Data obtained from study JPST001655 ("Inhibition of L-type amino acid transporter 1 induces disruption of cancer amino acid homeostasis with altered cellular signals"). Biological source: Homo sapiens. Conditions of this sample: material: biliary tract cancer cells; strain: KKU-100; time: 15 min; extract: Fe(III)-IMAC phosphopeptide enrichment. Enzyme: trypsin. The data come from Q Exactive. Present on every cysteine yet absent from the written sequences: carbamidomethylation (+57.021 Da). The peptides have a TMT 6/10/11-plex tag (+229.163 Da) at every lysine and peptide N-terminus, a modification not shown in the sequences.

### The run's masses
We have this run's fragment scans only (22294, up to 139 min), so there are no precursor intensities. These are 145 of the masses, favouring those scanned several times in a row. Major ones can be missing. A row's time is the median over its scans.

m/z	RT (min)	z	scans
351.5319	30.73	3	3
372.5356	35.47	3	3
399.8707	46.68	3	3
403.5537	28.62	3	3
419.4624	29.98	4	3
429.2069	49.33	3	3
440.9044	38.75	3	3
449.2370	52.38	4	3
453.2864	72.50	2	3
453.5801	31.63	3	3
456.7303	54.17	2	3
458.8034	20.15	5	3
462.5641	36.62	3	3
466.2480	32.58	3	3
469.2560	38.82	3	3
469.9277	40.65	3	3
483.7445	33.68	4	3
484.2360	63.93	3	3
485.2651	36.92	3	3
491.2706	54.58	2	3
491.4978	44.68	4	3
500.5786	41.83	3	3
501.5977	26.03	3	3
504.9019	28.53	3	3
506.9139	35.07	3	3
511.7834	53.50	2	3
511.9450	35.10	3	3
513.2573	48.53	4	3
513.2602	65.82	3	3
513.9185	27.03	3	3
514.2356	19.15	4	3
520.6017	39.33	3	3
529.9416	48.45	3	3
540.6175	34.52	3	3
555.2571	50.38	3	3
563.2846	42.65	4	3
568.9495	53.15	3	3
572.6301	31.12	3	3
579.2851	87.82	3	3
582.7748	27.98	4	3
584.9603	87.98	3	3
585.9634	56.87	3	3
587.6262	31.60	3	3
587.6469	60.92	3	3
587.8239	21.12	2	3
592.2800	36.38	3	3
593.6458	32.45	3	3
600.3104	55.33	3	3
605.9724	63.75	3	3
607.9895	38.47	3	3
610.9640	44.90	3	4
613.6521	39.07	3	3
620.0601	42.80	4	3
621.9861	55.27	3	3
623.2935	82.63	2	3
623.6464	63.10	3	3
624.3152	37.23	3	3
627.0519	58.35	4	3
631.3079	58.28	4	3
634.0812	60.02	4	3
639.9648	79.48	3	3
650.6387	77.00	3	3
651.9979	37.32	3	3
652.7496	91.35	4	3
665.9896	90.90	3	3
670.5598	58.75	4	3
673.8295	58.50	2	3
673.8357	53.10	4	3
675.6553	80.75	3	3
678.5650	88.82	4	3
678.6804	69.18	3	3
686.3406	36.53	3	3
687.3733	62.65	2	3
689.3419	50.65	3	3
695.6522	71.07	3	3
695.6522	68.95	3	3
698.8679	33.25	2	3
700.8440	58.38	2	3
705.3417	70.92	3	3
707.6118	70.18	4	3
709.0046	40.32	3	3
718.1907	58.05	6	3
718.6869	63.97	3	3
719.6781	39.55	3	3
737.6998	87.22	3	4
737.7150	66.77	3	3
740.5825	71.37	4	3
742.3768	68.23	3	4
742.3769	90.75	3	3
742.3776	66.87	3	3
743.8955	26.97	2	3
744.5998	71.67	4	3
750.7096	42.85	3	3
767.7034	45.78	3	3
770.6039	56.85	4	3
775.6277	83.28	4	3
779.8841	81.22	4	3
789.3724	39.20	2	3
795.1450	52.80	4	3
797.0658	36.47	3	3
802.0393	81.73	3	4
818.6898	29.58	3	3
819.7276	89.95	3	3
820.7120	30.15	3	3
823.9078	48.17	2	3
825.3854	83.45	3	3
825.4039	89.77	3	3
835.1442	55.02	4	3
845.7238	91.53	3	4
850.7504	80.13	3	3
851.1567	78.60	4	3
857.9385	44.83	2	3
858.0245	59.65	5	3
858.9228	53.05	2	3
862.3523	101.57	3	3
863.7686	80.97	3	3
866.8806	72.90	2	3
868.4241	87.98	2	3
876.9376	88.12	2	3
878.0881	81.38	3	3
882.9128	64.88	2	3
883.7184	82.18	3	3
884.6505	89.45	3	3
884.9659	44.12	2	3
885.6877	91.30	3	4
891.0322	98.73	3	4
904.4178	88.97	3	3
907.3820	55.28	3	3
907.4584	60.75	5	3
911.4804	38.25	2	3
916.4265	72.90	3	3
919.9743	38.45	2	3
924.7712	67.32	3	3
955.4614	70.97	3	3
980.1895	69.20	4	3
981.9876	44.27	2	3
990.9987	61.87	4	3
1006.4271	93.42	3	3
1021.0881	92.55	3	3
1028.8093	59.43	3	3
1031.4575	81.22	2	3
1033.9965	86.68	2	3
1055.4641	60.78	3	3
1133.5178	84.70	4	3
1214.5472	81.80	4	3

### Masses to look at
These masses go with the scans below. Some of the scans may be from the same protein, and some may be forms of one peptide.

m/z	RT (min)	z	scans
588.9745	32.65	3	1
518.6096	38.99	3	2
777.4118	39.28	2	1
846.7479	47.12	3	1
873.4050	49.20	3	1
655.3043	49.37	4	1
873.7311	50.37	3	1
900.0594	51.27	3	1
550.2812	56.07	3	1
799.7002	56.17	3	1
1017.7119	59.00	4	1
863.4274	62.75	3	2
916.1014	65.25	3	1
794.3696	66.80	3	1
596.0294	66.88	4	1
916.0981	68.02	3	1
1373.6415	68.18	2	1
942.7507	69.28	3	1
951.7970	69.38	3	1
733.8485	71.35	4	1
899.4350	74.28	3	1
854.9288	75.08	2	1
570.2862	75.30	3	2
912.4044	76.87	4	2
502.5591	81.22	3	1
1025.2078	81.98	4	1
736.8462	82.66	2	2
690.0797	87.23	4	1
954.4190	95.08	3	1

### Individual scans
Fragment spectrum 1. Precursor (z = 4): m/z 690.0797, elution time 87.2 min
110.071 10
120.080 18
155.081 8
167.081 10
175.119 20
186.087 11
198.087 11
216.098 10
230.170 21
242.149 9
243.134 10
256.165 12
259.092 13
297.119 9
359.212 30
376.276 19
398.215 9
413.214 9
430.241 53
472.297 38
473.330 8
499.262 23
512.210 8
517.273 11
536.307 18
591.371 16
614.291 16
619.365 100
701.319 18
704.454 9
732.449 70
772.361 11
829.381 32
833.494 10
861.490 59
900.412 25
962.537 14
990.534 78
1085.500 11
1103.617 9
Assignment: ELFIEEIQAGSQGQAGASDS[Phospho]PSAR - 0.95
Source protein: Homeobox protein cut-like 1 (CUX1, P39880)
Peak annotations:
619.37  b3
990.53  b6
732.45  b4
861.49  b5
430.24  y4
472.30  b2
829.38  y9-H3PO4
359.21  b1
900.41  y10-H3PO4
499.26  y5-H3PO4
230.17  cleaved tag
175.12  y1
701.32  y7-H3PO4
120.08  imm(F)
614.29  y6-H3PO4
591.37  a3
962.54  a6
259.09  internal EE
186.09  internal QG
772.36  y8-H3PO4
198.09  internal SQ-H2O
1085.50  y12-H3PO4
243.13  internal IE
216.10  internal SQ
833.49  a5
1103.62  b7
413.21  y4-NH3
704.45  a4
242.15  internal IQ

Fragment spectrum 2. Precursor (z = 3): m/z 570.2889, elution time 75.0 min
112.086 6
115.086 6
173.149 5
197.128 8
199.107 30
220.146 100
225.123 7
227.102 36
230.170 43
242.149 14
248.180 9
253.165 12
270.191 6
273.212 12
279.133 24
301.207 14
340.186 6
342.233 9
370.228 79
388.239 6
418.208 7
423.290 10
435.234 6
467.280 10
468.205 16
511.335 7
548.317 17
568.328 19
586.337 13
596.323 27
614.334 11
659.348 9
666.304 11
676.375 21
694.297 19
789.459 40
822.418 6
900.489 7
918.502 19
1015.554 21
Assignment: AS[Phospho]PEPELQLRPY - 0.99
Source protein: Interferon-induced helicase C domain-containing protein 1 (IFIH1, Q9BYX4)
Peak annotations:
370.23  b2-H3PO4
230.17  cleaved tag
789.46  y6
227.10  internal PE
199.11  internal PE-CO
596.32  b4-H3PO4
279.13  y2
676.38  y5
1015.55  y8
918.50  y7
694.30  b4
548.32  y4
468.21  b2
301.21  b1
242.15  internal LQ
273.21  a1
666.30  a4
467.28  b3-H3PO4
659.35  y5-NH3
900.49  y7-H2O
418.21  y3-NH3
511.34  internal LQLR
822.42  b6-H3PO4
340.19  internal PEL
112.09  imm(R-NH3)
435.23  y3
270.19  internal LR

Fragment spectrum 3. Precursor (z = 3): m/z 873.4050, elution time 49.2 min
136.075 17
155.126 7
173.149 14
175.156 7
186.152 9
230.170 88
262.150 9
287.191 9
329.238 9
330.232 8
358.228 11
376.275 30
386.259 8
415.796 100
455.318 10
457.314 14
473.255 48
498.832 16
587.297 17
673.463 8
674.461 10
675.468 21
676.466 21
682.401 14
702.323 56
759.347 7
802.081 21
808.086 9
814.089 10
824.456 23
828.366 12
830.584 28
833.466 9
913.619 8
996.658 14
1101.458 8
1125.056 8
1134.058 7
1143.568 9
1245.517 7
Assignment: GADNDGS[Phospho]GSESGYTT[Phospho]PKK - 0.40 or GADNDGSGS[Phospho]ESGYTT[Phospho]PKK - 0.30 or GADNDGSGSESGYT[Phospho]T[Phospho]PKK - 0.10 or GADNDGSGSES[Phospho]GYTT[Phospho]PKK - 0.10
Source protein: FMR1-interacting protein NUFIP2 (NUFIP2, Q7Z417)
Peak annotations (best match):
415.80  y3²⁺
230.17  cleaved tag
702.32  b5
473.26  b3
376.28  y1
830.58  y3
587.30  b4
136.08  imm(Y)
457.31  y4-H3PO4²⁺
828.37  b7-H3PO4
358.23  b2
455.32  internal PK
287.19  b1
330.23  a2
1101.46  b10-H3PO4
913.62  y4-H3PO4
759.35  b6
1245.52  b12-H3PO4

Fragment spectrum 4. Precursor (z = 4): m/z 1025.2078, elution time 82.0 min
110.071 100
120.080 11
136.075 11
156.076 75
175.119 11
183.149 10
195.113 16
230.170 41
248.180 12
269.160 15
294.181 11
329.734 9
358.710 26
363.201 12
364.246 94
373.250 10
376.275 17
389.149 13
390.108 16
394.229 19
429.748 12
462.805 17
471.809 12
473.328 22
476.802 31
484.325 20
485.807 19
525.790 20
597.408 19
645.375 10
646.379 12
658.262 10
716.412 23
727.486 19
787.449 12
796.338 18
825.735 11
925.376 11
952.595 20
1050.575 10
Assignment: AKS[Phospho]PQPPVEEEDEHFDDTVVCLDTYNCDLH - 0.60 or something unlisted - 0.40
Source protein: Heterogeneous nuclear ribonucleoprotein U (HNRNPU, Q00839), if the peptide is right
Peak annotations:
110.07  imm(H)
364.25  b3-H3PO4²⁺
156.08  y1
230.17  cleaved tag
476.80  b5-H3PO4²⁺
525.79  b5²⁺
952.60  b5-H3PO4
727.49  b3-H3PO4
195.11  internal PP
390.11  internal NCD
269.16  y2
389.15  internal CLD
136.08  imm(Y)
294.18  internal PPV
120.08  imm(F)
658.26  y5
1050.58  b5
329.73  b2²⁺

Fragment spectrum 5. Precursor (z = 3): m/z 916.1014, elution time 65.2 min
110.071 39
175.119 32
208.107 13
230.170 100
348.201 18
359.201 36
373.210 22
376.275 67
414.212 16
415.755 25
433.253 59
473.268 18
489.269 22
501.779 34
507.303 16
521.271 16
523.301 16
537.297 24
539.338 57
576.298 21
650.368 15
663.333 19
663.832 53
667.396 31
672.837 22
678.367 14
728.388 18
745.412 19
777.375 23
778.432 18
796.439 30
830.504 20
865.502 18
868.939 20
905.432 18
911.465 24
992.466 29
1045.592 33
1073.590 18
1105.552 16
Assignment: RTGSNISGASS[Phospho]DIS[Phospho]LDEQYK - 0.60 or RTGSNISGAS[Phospho]SDIS[Phospho]LDEQYK - 0.25
Source protein: Oxysterol-binding protein 1 (OSBP, P22059)
Peak annotations (best match):
230.17  cleaved tag
376.28  y1
539.34  y2
501.78  b8²⁺
1045.59  a9
667.40  y3
796.44  y4
911.47  y5
537.30  b9²⁺
373.21  b5²⁺
672.84  b12-H3PO4²⁺
745.41  b5
1073.59  b9
778.43  y4-H2O
473.27  b7²⁺
728.39  b5-NH3
650.37  y3-NH3

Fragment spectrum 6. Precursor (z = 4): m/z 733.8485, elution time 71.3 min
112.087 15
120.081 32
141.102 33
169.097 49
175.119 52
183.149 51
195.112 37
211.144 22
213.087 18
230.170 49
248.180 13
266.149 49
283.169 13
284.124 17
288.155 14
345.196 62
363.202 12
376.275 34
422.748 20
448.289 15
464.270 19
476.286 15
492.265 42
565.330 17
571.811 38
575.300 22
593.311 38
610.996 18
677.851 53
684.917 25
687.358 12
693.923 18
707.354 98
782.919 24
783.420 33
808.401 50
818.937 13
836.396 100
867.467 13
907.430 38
Assignment: DFTNEAPPAPLPDASAS[Phospho]PLS[Phospho]PHRR - 0.70 or DFTNEAPPAPLPDAS[Phospho]ASPLS[Phospho]PHRR - 0.15 or something unlisted - 0.15
Source protein: Myosin phosphatase Rho-interacting protein (MPRIP, Q6WCQ1)
Peak annotations (best match):
836.40  b5
707.35  b4
345.20  b1
175.12  y1
183.15  internal PL-CO
808.40  a5
266.15  internal APP
169.10  internal AP
230.17  cleaved tag
492.27  b2
907.43  b6
593.31  b3
195.11  internal PP
141.10  internal AP-CO
120.08  imm(F)
211.14  internal PL
575.30  b3-H2O
422.75  y7-H3PO4²⁺
464.27  a2
213.09  internal PD
565.33  y4
284.12  internal PDA
112.09  imm(R-NH3)
476.29  internal PPAPL
283.17  y4²⁺
363.20  internal PPAP

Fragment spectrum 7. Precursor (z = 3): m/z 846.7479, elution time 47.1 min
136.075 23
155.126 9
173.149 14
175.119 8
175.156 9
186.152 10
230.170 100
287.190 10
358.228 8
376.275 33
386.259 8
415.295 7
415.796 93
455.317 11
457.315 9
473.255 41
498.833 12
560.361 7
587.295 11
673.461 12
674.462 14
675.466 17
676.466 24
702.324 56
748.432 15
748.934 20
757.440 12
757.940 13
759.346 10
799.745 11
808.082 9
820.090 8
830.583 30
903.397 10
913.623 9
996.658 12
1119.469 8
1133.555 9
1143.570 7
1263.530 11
Assignment: GADNDGSGSESGYTT[Phospho]PKK - 0.98
Source protein: FMR1-interacting protein NUFIP2 (NUFIP2, Q7Z417)
Peak annotations:
230.17  cleaved tag
415.80  y3²⁺
702.32  b5
473.26  b3
376.28  y1
830.58  y3
136.08  imm(Y)
587.30  b4
1263.53  b12
455.32  internal PK
759.35  b6
903.40  b8
287.19  b1
457.32  y4-H3PO4²⁺
913.62  y4-H3PO4
1119.47  b10
358.23  b2

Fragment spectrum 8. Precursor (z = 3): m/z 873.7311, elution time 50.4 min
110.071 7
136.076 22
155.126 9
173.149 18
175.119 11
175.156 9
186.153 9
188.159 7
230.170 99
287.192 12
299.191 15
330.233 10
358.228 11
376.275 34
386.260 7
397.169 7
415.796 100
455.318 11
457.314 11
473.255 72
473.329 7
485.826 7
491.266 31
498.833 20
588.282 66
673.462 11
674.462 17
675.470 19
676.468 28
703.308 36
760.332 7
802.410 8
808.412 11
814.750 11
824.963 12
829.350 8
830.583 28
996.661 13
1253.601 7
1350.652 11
Assignment: GADN[Deamidated]DGS[Phospho]GS[Phospho]ESGYTTPKK - 0.35 or something unlisted - 0.65
Source protein: FMR1-interacting protein NUFIP2 (NUFIP2, Q7Z417), if the peptide is right
Peak annotations:
415.80  y3²⁺
230.17  cleaved tag
473.26  b3
588.28  b4
703.31  b5
376.28  y1
830.58  y3
136.08  imm(Y)
287.19  b1
455.32  internal PK
358.23  b2
457.31  y4-H2O²⁺
330.23  a2
829.35  b7-H3PO4
760.33  b6

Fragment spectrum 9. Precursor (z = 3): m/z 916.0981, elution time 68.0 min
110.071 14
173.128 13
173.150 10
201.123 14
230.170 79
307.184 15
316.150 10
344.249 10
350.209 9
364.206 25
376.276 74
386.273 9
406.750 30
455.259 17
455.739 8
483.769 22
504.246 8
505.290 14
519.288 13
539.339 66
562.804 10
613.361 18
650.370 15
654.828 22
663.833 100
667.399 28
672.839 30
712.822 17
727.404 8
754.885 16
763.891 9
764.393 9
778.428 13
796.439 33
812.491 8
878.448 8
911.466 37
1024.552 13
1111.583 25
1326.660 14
Assignment: RTGS[Phospho]NIS[Phospho]GASSDISLDEQYK - 0.70 or RT[Phospho]GSNIS[Phospho]GASSDISLDEQYK - 0.20
Source protein: Oxysterol-binding protein 1 (OSBP, P22059)
Peak annotations (best match):
230.17  cleaved tag
376.28  y1
539.34  y2
911.47  y5
796.44  y4
667.40  y3
364.21  b5-H3PO4²⁺
1111.58  y7
613.36  b4-H3PO4
712.82  b12-H3PO4²⁺
650.37  y3-NH3
307.18  b4-H3PO4²⁺
201.12  internal IS
1024.55  y6
778.43  y4-H2O
173.13  internal IS-CO
316.15  internal SDI
386.27  b1
727.40  b5-H3PO4
504.25  b7-H3PO4²⁺

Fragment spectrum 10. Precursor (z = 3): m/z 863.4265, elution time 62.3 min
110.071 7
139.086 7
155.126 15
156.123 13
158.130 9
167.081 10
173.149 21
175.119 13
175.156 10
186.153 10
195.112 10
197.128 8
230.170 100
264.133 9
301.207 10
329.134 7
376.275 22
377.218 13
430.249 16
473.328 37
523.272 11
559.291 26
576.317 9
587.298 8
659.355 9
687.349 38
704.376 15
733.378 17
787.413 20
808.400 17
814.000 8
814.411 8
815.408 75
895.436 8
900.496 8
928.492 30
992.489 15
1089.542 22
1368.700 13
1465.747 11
Assignment: AEEQQLPPPLS[Phospho]PPSPSTPNHR - 0.99
Source protein: Myosin phosphatase Rho-interacting protein (MPRIP, Q6WCQ1)
Peak annotations:
230.17  cleaved tag
815.41  b5
687.35  b4
928.49  b6
559.29  b3
1089.54  y10
787.41  a5
733.38  y14-H3PO4²⁺
808.40  y7
430.25  b2
992.49  y9
1368.70  y13-H3PO4
175.12  y1
1465.75  y14-H3PO4
523.27  y4
195.11  internal PP
301.21  b1
659.36  a4
895.44  y8
900.50  a6
110.07  imm(H)

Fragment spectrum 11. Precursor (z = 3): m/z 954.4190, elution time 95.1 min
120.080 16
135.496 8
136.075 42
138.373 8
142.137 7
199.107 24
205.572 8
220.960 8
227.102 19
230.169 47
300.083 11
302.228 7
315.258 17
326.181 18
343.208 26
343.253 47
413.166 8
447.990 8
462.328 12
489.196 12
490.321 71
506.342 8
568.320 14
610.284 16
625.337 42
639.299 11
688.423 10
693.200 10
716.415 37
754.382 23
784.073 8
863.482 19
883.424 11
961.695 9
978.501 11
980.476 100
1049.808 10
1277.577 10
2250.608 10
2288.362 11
Assignment: LFPEFDDS[Phospho]DYDEVPEEGPGAPAR - 0.90 or LFPEFDDSDY[Phospho]DEVPEEGPGAPAR - 0.10
Source protein: Arf-GAP with Rho-GAP domain, ANK repeat and PH domain-containing protein 1 (ARAP1, Q96P48)
Peak annotations (best match):
980.48  y10
490.32  b2
230.17  cleaved tag
343.25  b1
625.34  y7
136.08  imm(Y)
716.42  b4
343.21  y3
199.11  internal PE-CO
754.38  y8
863.48  b5
227.10  internal PE
326.18  y3-NH3
315.26  a1
120.08  imm(F)
568.32  y6
462.33  a2
489.20  internal PEFD
883.42  y9
978.50  b6
1277.58  b9-H3PO4
688.42  a4
413.17  internal PEEG

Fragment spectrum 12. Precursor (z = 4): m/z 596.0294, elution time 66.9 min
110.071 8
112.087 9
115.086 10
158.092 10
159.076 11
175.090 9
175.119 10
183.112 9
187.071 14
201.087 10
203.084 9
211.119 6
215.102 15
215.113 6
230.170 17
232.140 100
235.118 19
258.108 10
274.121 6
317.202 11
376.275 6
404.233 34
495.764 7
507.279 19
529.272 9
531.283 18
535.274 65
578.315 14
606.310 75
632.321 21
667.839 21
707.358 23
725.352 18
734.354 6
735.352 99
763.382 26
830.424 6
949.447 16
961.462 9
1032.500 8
Assignment: SSMAEVDAAMAARPHS[Phospho]IDGR - 0.99
Source protein: Heterogeneous nuclear ribonucleoproteins A2/B1 (HNRNPA2B1, P22626)
Peak annotations:
232.14  y2
735.35  b5
606.31  b4
535.27  b3
404.23  b2
763.38  y7-H3PO4
707.36  a5
667.84  y13-H3PO4²⁺
632.32  y12-H3PO4²⁺
235.12  internal PH
507.28  a3
725.35  y14-H3PO4²⁺
531.28  y10-H3PO4²⁺
230.17  cleaved tag
949.45  b7
215.10  internal VD
578.32  a4
187.07  internal DA
317.20  b1
159.08  internal DA-CO
258.11  internal DAA
175.12  y1
201.09  internal AE
158.09  y1-NH3
529.27  y5-H3PO4
112.09  imm(R-NH3)
175.09  internal MA-CO
203.08  internal MA
110.07  imm(H)
495.76  y9-H3PO4²⁺
274.12  internal AAM
215.11  y2-NH3

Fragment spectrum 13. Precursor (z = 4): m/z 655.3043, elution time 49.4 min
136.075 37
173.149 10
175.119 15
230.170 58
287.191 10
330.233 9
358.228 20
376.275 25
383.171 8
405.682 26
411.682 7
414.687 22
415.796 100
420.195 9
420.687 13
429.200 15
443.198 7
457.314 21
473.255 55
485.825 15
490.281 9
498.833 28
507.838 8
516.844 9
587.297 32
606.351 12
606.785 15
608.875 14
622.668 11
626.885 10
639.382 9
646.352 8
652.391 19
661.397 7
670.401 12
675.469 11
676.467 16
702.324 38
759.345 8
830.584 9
Against scan 7, the neutral mass is about 79.97 Da heavier. Shared peaks include that scan's b2, b3, b4, b5, b6, y1, y3 and y3²⁺.
Assignment: GADNDGS[Phospho]GSESGYTT[Phospho]PKK - 0.65 or GADNDGS[Phospho]GS[Phospho]ESGYTTPKK - 0.15 or GADNDGS[Phospho]GSES[Phospho]GYTTPKK - 0.10
Source protein: FMR1-interacting protein NUFIP2 (NUFIP2, Q7Z417)
Peak annotations (best match):
415.80  y3²⁺
230.17  cleaved tag
473.26  b3
702.32  b5
136.08  imm(Y)
587.30  b4
376.28  y1
457.31  y4-H3PO4²⁺
358.23  b2
287.19  b1
330.23  a2
830.58  y3
759.35  b6
507.84  y5-H3PO4²⁺
661.40  y8-H3PO4²⁺

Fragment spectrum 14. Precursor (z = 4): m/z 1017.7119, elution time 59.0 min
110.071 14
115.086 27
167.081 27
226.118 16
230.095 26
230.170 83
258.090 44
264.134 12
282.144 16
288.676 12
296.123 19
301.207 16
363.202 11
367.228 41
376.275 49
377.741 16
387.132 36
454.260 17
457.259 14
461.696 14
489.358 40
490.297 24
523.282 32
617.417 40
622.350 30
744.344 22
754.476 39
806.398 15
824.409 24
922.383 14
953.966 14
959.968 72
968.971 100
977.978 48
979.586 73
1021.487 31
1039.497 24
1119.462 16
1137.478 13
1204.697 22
Assignment: HSS[Phospho]VSDSQPCEPPSVGTEYSQGAS[Phospho]PQPQHQLK - 0.30 or HSS[Phospho]VSDSQPCEPPSVGTEYS[Phospho]QGASPQPQHQLK - 0.10 or HSS[Phospho]VSDSQPCEPPS[Phospho]VGTEYSQGASPQPQHQLK - 0.10 or HSSVS[Phospho]DSQPCEPPSVGTEYSQGAS[Phospho]PQPQHQLK - 0.10 or something unlisted - 0.40
Source protein: Homeobox protein cut-like 1 (CUX1, P39880), if the peptide is right
Peak annotations (best match):
230.17  cleaved tag
979.59  y6
376.28  y1
258.09  internal PC
367.23  b1
489.36  y2
617.42  y3
754.48  y4
387.13  internal PCE
523.28  b3-H3PO4
622.35  b4-H3PO4
230.10  internal PC-CO
824.41  b6-H3PO4
490.30  y6²⁺
1039.50  b8-H3PO4
1204.70  y8
454.26  b2
282.14  internal PPS
226.12  internal QP
1119.46  b8-H2O
377.74  y4²⁺
461.70  b6²⁺
110.07  imm(H)
922.38  b6
1137.48  b8
264.13  internal PPS-H2O

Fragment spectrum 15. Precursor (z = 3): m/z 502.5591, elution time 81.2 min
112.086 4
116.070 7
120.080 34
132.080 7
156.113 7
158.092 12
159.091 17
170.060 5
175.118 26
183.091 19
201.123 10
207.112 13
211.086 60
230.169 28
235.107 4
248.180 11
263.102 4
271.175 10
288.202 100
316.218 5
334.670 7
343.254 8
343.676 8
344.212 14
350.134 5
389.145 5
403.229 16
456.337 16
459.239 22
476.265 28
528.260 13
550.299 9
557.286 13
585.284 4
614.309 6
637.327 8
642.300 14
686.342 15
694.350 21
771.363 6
Assignment: NDS[Phospho]WGSFDLR - 0.99
Source protein: FMR1-interacting protein NUFIP2 (NUFIP2, Q7Z417)
Peak annotations:
288.20  y2
120.08  imm(F)
230.17  cleaved tag
175.12  y1
459.24  b2
694.35  y6
159.09  imm(W)
403.23  y3
344.21  b1
528.26  b3-H3PO4
207.11  internal SF-CO
158.09  y1-NH3
271.18  y2-NH3
550.30  y4
637.33  y5
771.36  b5-H3PO4
316.22  a1
350.13  internal SFD
235.11  internal SF
263.10  internal FD
112.09  imm(R-NH3)

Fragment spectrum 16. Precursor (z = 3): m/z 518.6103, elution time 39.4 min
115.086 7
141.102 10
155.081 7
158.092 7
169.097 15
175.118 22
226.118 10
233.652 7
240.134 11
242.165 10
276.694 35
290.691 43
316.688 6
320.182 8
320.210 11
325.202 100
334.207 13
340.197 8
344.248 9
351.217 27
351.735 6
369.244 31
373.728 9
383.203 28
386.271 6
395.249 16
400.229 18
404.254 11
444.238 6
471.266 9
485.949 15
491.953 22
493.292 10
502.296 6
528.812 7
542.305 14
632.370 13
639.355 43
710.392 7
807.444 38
Assignment: RPPS[Phospho]PAPAAPGAR - 0.99
Source protein: Threonylcarbamoyl-AMP synthase (YRDC, Q86U90)
Peak annotations:
325.20  b4-H3PO4²⁺
290.69  b3²⁺
639.36  y7
807.44  y9
383.20  y4-NH3
175.12  y1
400.23  y4
485.95  precursor-H3PO4³⁺
169.10  internal PA
542.31  y6
240.13  internal APA
242.17  b2²⁺
493.29  b8-H3PO4²⁺
141.10  internal PA-CO
226.12  internal APG
471.27  y5
373.73  b5-H3PO4²⁺
320.18  y7²⁺
158.09  y1-NH3
155.08  internal PG
710.39  y8
528.81  b9-H3PO4²⁺
233.65  b2-NH3²⁺
386.27  b1

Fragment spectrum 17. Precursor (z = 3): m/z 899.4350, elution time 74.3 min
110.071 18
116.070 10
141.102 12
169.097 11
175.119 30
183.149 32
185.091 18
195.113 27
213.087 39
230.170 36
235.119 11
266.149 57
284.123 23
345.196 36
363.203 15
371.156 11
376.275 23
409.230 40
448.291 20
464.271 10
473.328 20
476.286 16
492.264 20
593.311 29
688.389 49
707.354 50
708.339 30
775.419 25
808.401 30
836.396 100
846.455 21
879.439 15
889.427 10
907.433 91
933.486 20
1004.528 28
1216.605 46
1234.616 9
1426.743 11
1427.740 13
Assignment: DFTNEAPPAPLPDASASPLS[Phospho]PHR - 0.99
Source protein: Myosin phosphatase Rho-interacting protein (MPRIP, Q6WCQ1)
Peak annotations:
836.40  b5
907.43  b6
266.15  internal APP
707.35  b4
688.39  y6-H3PO4
1216.61  y12-H3PO4
409.23  y3
213.09  internal PD
345.20  b1
230.17  cleaved tag
175.12  y1
808.40  a5
593.31  b3
1004.53  y10-H3PO4
195.11  internal PP
775.42  y7-H3PO4
284.12  internal PDA
846.46  y8-H3PO4
933.49  y9-H3PO4
492.26  b2
185.09  internal SP
110.07  imm(H)
476.29  internal PPAPL
363.20  internal PPAP
879.44  a6
1427.74  y14-H3PO4 iso1
141.10  internal AP-CO
371.16  internal PDAS
169.10  internal AP
235.12  internal PH
1426.74  y14-H3PO4
889.43  b6-H2O
464.27  a2

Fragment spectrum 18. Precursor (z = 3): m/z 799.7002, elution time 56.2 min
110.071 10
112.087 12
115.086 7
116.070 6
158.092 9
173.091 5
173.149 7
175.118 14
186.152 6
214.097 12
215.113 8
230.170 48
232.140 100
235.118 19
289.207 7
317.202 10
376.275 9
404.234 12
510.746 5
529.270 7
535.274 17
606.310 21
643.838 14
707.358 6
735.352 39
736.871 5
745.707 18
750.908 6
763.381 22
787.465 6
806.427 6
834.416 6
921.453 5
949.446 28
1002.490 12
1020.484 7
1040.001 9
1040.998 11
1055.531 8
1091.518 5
Relative to scan 12, the neutral mass is about 15.99 Da heavier. Recurring here: scan 12's b1, b2, b3, b4, b5, b7, y1 and y2.
Assignment: SSMAEVDAAM[Oxidation]AARPHS[Phospho]IDGR - 0.99
Source protein: Heterogeneous nuclear ribonucleoproteins A2/B1 (HNRNPA2B1, P22626)
Peak annotations:
232.14  y2
230.17  cleaved tag
735.35  b5
949.45  b7
763.38  y7-H3PO4
606.31  b4
235.12  internal PH
535.27  b3
175.12  y1
404.23  b2
112.09  imm(R-NH3)
317.20  b1
110.07  imm(H)
158.09  y1-NH3
215.11  y2-NH3
289.21  a1
529.27  y5-H3PO4
1020.48  b8
834.42  b6
806.43  a6
707.36  a5
1091.52  b9
921.45  a7

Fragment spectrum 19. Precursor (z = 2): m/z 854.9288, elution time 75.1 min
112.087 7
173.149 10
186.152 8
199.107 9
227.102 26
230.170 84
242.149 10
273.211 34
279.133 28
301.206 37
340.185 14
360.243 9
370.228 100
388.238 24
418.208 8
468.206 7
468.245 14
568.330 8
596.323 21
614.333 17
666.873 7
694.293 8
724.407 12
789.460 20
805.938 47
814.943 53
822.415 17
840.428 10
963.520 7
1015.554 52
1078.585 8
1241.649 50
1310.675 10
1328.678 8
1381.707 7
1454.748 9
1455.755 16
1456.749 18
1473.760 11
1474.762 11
Same neutral mass as scan 2, in a different charge state and at about the same time. The peaks in common include scan 2's b1, b2, b4, y2, y6 and y8.
Assignment: AS[Phospho]PEPELQLRPY - 0.85 or something unlisted - 0.15
Source protein: Interferon-induced helicase C domain-containing protein 1 (IFIH1, Q9BYX4)
Peak annotations:
370.23  b2-H3PO4
230.17  cleaved tag
1015.55  y8
1241.65  y10
805.94  precursor-H3PO4²⁺
301.21  b1
273.21  a1
279.13  y2
227.10  internal PE
596.32  b4-H3PO4
789.46  y6
822.42  b6-H3PO4
340.19  internal PEL
468.25  internal PELQ
1310.68  y11-H3PO4
242.15  internal LQ
199.11  internal PE-CO
418.21  y3-NH3
694.29  b4
112.09  imm(R-NH3)
666.87  b10-H3PO4²⁺
468.21  b2

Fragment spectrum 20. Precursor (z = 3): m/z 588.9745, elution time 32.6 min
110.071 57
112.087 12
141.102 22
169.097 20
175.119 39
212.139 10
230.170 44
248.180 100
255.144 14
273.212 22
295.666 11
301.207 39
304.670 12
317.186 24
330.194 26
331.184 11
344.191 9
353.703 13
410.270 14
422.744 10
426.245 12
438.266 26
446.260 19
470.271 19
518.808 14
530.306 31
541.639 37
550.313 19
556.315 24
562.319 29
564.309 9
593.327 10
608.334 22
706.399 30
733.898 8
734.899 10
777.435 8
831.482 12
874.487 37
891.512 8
Assignment: AHTS[Phospho]PAPAPRPTPR - 0.60 or AHT[Phospho]SPAPAPRPTPR - 0.30
Source protein: Arf-GAP with Rho-GAP domain, ANK repeat and PH domain-containing protein 1 (ARAP1, Q96P48)
Peak annotations (best match):
110.07  imm(H)
230.17  cleaved tag
175.12  y1
301.21  b1
874.49  y8-NH3
530.31  y10²⁺
706.40  y6-NH3
438.27  b2
556.32  precursor-H3PO4³⁺
608.33  b4-H3PO4
273.21  a1
141.10  internal PA-CO
169.10  internal PA
470.27  y4
446.26  y8²⁺
255.14  y2-NH3
410.27  a2
353.70  y6-NH3²⁺
304.67  b4-H3PO4²⁺
112.09  imm(R-NH3)
777.44  y7-NH3
891.51  y8

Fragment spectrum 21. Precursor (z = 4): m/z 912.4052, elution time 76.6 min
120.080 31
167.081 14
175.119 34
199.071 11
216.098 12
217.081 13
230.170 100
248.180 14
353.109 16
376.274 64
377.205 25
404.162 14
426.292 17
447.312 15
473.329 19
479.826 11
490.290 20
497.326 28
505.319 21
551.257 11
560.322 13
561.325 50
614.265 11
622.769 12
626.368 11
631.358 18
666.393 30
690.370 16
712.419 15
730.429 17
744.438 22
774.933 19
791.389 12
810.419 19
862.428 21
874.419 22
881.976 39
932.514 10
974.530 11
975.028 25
Assignment: M[Oxidation]LAES[Phospho]DES[Phospho]GDEESVSQTDKTELQNTLR - 0.80 or M[Oxidation]LAES[Phospho]DESGDEES[Phospho]VSQTDKTELQNTLR - 0.05 or something unlisted - 0.15
Source protein: Oxysterol-binding protein 1 (OSBP, P22059)
Peak annotations (best match):
230.17  cleaved tag
561.33  b3
881.98  y13²⁺
175.12  y1
666.39  y9²⁺
497.33  b3-CH4SO
377.21  b1
975.03  y15²⁺
874.42  b6-H3PO4
744.44  y6
490.29  b2
631.36  y5
426.29  b2-CH4SO
690.37  b4
974.53  y8
626.37  b4-CH4SO

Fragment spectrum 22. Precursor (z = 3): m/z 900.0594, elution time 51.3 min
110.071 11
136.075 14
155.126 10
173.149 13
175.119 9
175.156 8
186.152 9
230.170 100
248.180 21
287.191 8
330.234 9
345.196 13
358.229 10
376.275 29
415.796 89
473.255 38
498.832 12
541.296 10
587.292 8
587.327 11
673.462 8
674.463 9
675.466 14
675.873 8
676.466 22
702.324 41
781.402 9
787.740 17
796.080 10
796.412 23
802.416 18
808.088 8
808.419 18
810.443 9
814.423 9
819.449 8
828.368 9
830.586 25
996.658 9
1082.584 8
Assignment: GADNDGS[Phospho]GSESGY[Phospho]TT[Phospho]PKK - 0.15 or GADNDGS[Phospho]GS[Phospho]ESGYTT[Phospho]PKK - 0.15 or GADNDGS[Phospho]GSES[Phospho]GYTT[Phospho]PKK - 0.10 or GADNDGSGS[Phospho]ESGY[Phospho]TT[Phospho]PKK - 0.10 or something unlisted - 0.50
Source protein: FMR1-interacting protein NUFIP2 (NUFIP2, Q7Z417), if the peptide is right
Peak annotations (best match):
230.17  cleaved tag
415.80  y3²⁺
702.32  b5
473.26  b3
376.28  y1
830.59  y3
136.08  imm(Y)
358.23  b2
330.23  a2
828.37  b7-H3PO4
287.19  b1
587.29  b4

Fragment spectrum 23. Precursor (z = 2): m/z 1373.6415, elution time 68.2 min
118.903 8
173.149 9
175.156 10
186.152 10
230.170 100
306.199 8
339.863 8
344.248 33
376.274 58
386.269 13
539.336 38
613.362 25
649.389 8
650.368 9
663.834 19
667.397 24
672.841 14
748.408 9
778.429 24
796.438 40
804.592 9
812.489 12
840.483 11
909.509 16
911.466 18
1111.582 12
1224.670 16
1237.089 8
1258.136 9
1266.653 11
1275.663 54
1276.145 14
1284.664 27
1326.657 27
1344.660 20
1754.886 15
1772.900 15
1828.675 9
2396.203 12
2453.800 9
Assignment: RTGS[Phospho]NISGASS[Phospho]DISLDEQYK - 0.25 or RTGS[Phospho]NISGAS[Phospho]SDISLDEQYK - 0.20 or RTGS[Phospho]NIS[Phospho]GASSDISLDEQYK - 0.15 or RT[Phospho]GSNISGASS[Phospho]DISLDEQYK - 0.10 or something unlisted - 0.30
Source protein: Oxysterol-binding protein 1 (OSBP, P22059), if the peptide is right
Peak annotations (best match):
230.17  cleaved tag
376.27  y1
796.44  y4
539.34  y2
613.36  b4-H3PO4
778.43  y4-H2O
667.40  y3
911.47  y5
1224.67  y8
386.27  b1
1111.58  y7
840.48  b6-H3PO4
650.37  y3-NH3
649.39  y3-H2O

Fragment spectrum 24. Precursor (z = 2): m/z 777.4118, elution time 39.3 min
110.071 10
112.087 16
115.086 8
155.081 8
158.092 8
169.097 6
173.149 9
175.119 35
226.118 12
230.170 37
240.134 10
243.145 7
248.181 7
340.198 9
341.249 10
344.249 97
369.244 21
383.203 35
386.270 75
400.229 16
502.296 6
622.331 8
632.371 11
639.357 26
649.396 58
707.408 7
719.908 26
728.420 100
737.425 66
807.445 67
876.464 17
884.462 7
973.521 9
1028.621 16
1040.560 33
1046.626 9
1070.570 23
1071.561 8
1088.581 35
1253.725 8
The same neutral mass as scan 16, at another charge and at about the same time. Recurring here: that scan's b1, y1, y4, y7 and y9.
Assignment: RPPS[Phospho]PAPAAPGAR - 0.99
Source protein: Threonylcarbamoyl-AMP synthase (YRDC, Q86U90)
Peak annotations:
728.42  precursor-H3PO4²⁺
386.27  b1
807.45  y9
649.40  b4-H3PO4
230.17  cleaved tag
383.20  y4-NH3
175.12  y1
639.36  y7
1070.57  y12-H3PO4
876.46  y10-H3PO4
400.23  y4
112.09  imm(R-NH3)
226.12  internal APG
240.13  internal APA
973.52  y11-H3PO4
158.09  y1-NH3
622.33  y7-NH3
155.08  internal PG
169.10  internal PA

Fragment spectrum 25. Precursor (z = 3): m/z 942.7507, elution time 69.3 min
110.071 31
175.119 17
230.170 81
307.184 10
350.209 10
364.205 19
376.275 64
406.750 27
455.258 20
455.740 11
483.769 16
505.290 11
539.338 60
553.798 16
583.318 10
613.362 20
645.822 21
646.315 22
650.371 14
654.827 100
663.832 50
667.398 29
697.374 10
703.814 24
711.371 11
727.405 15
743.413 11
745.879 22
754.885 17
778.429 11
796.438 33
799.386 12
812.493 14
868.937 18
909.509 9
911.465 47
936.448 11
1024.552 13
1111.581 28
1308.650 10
Assignment: RTGS[Phospho]NIS[Phospho]GASS[Phospho]DISLDEQYK - 0.25 or RTGS[Phospho]NISGAS[Phospho]S[Phospho]DISLDEQYK - 0.20 or RTGS[Phospho]NIS[Phospho]GAS[Phospho]SDISLDEQYK - 0.15 or RT[Phospho]GSNIS[Phospho]GASS[Phospho]DISLDEQYK - 0.10 or something unlisted - 0.30
Source protein: Oxysterol-binding protein 1 (OSBP, P22059), if the peptide is right
Peak annotations (best match):
230.17  cleaved tag
376.28  y1
539.34  y2
911.47  y5
796.44  y4
667.40  y3
1111.58  y7
613.36  b4-H3PO4
364.21  b5-H3PO4²⁺
727.41  b5-H3PO4
650.37  y3-NH3
1024.55  y6
778.43  y4-H2O
307.18  b4-H3PO4²⁺

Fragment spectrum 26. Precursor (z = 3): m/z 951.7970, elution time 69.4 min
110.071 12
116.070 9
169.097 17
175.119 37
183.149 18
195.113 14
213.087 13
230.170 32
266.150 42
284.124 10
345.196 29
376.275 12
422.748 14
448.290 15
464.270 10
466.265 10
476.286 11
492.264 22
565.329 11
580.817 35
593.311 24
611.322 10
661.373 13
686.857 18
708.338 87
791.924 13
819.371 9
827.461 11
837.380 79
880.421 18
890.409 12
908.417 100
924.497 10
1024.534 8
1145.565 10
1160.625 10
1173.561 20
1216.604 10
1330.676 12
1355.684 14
Compared with scan 17, the neutral mass is about 157.09 Da heavier. The peaks in common include that scan's b1, b2, b3 and y1.
Assignment: DFTN[Deamidated]EAPPAPLPDAS[Phospho]ASPLSPHRR - 0.90
Source protein: Myosin phosphatase Rho-interacting protein (MPRIP, Q6WCQ1)
Peak annotations:
908.42  b6
708.34  b4
837.38  b5
266.15  internal APP
175.12  y1
580.82  y11-H3PO4²⁺
230.17  cleaved tag
345.20  b1
593.31  b3
492.26  b2
1173.56  b9
880.42  a6
686.86  y13-H3PO4²⁺
169.10  internal AP
195.11  internal PP
422.75  y7-H2O²⁺
213.09  internal PD
791.92  y15-H3PO4²⁺
110.07  imm(H)
890.41  b6-H2O
565.33  y4
476.29  internal PPAPL
284.12  internal PDA
1160.63  y11-H3PO4
924.50  y18-H3PO4²⁺
466.27  y8-H2O²⁺
464.27  a2
1145.57  a9
819.37  b5-H2O
1024.53  y20-H3PO4²⁺

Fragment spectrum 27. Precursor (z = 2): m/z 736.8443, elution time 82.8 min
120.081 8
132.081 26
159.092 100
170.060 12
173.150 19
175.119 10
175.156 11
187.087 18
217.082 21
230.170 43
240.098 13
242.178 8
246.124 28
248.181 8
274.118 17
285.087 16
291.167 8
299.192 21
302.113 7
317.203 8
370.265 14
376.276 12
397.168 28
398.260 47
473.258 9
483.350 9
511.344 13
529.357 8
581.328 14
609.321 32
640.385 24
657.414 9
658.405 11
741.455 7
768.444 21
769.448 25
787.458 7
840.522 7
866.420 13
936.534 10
Assignment: S[Phospho]VIEQVSWDT - 0.95
Source protein: Myosin phosphatase Rho-interacting protein (MPRIP, Q6WCQ1)
Peak annotations:
159.09  imm(W)
398.26  b2-H3PO4
230.17  cleaved tag
609.32  b3
397.17  b1
246.12  internal SW-CO
640.39  b4-H3PO4
768.44  b5-H3PO4
217.08  y2-H2O
274.12  internal SW
581.33  a3
511.34  b3-H3PO4
866.42  b5
302.11  internal WD

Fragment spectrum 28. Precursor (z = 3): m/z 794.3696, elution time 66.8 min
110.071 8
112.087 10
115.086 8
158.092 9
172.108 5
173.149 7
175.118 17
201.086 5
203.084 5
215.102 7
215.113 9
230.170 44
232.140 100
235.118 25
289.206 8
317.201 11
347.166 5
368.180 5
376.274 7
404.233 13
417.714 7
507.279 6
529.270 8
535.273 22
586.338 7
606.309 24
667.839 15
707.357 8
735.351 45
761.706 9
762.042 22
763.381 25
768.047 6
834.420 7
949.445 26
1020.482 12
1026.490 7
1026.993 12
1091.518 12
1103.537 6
Same neutral mass as scan 12, at another charge and at about the same time. The peaks in common include scan 12's b1, b2, b3, b4, b5, b7, y1 and y2.
Assignment: SSMAEVDAAMAARPHS[Phospho]IDGR - 0.99
Source protein: Heterogeneous nuclear ribonucleoproteins A2/B1 (HNRNPA2B1, P22626)
Peak annotations:
232.14  y2
735.35  b5
230.17  cleaved tag
949.45  b7
763.38  y7-H3PO4
235.12  internal PH
606.31  b4
535.27  b3
762.04  precursor-H3PO4³⁺ iso1
175.12  y1
667.84  y13-H3PO4²⁺
404.23  b2
1026.99  b18-H3PO4²⁺ iso1
1020.48  b8
1091.52  b9
317.20  b1
112.09  imm(R-NH3)
761.71  precursor-H3PO4³⁺
158.09  y1-NH3
215.11  y2-NH3
529.27  y5-H3PO4
707.36  a5
289.21  a1
110.07  imm(H)
834.42  b6
1026.49  b18-H3PO4²⁺
215.10  internal VD
507.28  a3
201.09  internal AE
347.17  y3
203.08  internal MA

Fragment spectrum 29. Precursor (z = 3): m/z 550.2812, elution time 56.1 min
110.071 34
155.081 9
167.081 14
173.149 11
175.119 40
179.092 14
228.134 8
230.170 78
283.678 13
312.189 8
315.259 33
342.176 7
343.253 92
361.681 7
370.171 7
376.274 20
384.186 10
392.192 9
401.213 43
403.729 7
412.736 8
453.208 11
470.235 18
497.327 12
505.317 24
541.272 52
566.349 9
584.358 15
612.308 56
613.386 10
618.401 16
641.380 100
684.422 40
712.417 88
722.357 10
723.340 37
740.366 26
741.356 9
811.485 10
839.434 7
Assignment: LPGSGAVQAAS[Phospho]PER - 0.99
Source protein: Threonylcarbamoyl-AMP synthase (YRDC, Q86U90)
Peak annotations:
641.38  b5
343.25  b1
712.42  b6
230.17  cleaved tag
612.31  y6-H3PO4
541.27  y5-H3PO4
401.21  y3
684.42  a6
175.12  y1
315.26  a1
740.37  y7-H3PO4
470.24  y4-H3PO4
584.36  b4
497.33  b3
384.19  y3-NH3
811.49  b7
613.39  a5
155.08  internal PG
566.35  b4-H2O
228.13  internal VQ
370.17  internal PGSGA
839.43  y8-H3PO4

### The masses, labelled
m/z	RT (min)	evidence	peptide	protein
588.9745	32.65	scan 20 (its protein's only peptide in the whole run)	AHTS[Phospho]PAPAPRPTPR (site uncertain)	ARAP1 (rests on one peptide)
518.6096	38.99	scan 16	RPPS[Phospho]PAPAAPGAR	YRDC
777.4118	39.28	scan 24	RPPS[Phospho]PAPAAPGAR	YRDC
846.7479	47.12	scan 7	GADNDGSGSESGYTT[Phospho]PKK	NUFIP2
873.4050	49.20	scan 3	GADNDGS[Phospho]GSESGYTT[Phospho]PKK (site uncertain)	NUFIP2
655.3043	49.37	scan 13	GADNDGS[Phospho]GSESGYTT[Phospho]PKK (site uncertain)	NUFIP2
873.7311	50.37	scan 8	GADN[Deamidated]DGS[Phospho]GS[Phospho]ESGYTTPKK (only a guess)	NUFIP2, if the peptide is right
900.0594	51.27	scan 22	GADNDGS[Phospho]GSESGY[Phospho]TT[Phospho]PKK (only a guess)	NUFIP2, if the peptide is right
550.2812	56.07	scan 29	LPGSGAVQAAS[Phospho]PER	YRDC
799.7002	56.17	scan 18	SSMAEVDAAM[Oxidation]AARPHS[Phospho]IDGR	HNRNPA2B1
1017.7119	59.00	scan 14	HSS[Phospho]VSDSQPCEPPSVGTEYSQGAS[Phospho]PQPQHQLK (only a guess)	CUX1, if the peptide is right
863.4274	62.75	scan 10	AEEQQLPPPLS[Phospho]PPSPSTPNHR	MPRIP
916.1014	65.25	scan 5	RTGSNISGASS[Phospho]DIS[Phospho]LDEQYK (site uncertain)	OSBP
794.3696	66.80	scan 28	SSMAEVDAAMAARPHS[Phospho]IDGR	HNRNPA2B1
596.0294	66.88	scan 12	SSMAEVDAAMAARPHS[Phospho]IDGR	HNRNPA2B1
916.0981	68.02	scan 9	RTGS[Phospho]NIS[Phospho]GASSDISLDEQYK (site uncertain)	OSBP
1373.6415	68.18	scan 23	RTGS[Phospho]NISGASS[Phospho]DISLDEQYK (only a guess)	OSBP, if the peptide is right
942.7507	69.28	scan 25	RTGS[Phospho]NIS[Phospho]GASS[Phospho]DISLDEQYK (only a guess)	OSBP, if the peptide is right
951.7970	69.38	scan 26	DFTN[Deamidated]EAPPAPLPDAS[Phospho]ASPLSPHRR	MPRIP
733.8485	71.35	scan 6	DFTNEAPPAPLPDASAS[Phospho]PLS[Phospho]PHRR (site uncertain)	MPRIP
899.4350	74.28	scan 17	DFTNEAPPAPLPDASASPLS[Phospho]PHR	MPRIP
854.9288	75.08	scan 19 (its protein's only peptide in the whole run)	AS[Phospho]PEPELQLRPY	IFIH1 (rests on one peptide)
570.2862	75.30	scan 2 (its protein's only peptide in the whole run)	AS[Phospho]PEPELQLRPY	IFIH1 (rests on one peptide)
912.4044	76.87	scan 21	M[Oxidation]LAES[Phospho]DES[Phospho]GDEESVSQTDKTELQNTLR (site uncertain)	OSBP
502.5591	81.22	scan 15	NDS[Phospho]WGSFDLR	NUFIP2
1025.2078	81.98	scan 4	AKS[Phospho]PQPPVEEEDEHFDDTVVCLDTYNCDLH (uncertain)	HNRNPU, if the peptide is right
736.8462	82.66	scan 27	S[Phospho]VIEQVSWDT	MPRIP
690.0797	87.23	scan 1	ELFIEEIQAGSQGQAGASDS[Phospho]PSAR	CUX1
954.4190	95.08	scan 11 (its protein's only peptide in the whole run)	LFPEFDDS[Phospho]DYDEVPEEGPGAPAR (site uncertain)	ARAP1 (rests on one peptide)

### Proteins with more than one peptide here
- Scans 3, 7, 13 and 15: 2 peptides of FMR1-interacting protein NUFIP2 (NUFIP2, Q7Z417). These scans cover residues 206-223 and 650-659 of its 695 residues. Scans 8 and 22 may belong here too.
- Scans 5, 9 and 21: 2 peptides of Oxysterol-binding protein 1 (OSBP, P22059). These scans cover residues 186-212 and 376-395 of its 807 residues. Scans 23 and 25 may belong here too.
- Scans 6, 10, 17, 26 and 27: 4 peptides of Myosin phosphatase Rho-interacting protein (MPRIP, Q6WCQ1). These scans cover residues 279-299, 346-369 and 1016-1025 of its 1025 residues.
- Scans 11 and 20: 2 peptides of Arf-GAP with Rho-GAP domain, ANK repeat and PH domain-containing protein 1 (ARAP1, Q96P48). These scans cover residues 67-80 and 222-244 of its 1450 residues.
- Scans 16, 24 and 29: 2 peptides of Threonylcarbamoyl-AMP synthase (YRDC, Q86U90). These scans cover residues 34-46 and 50-63 of its 279 residues.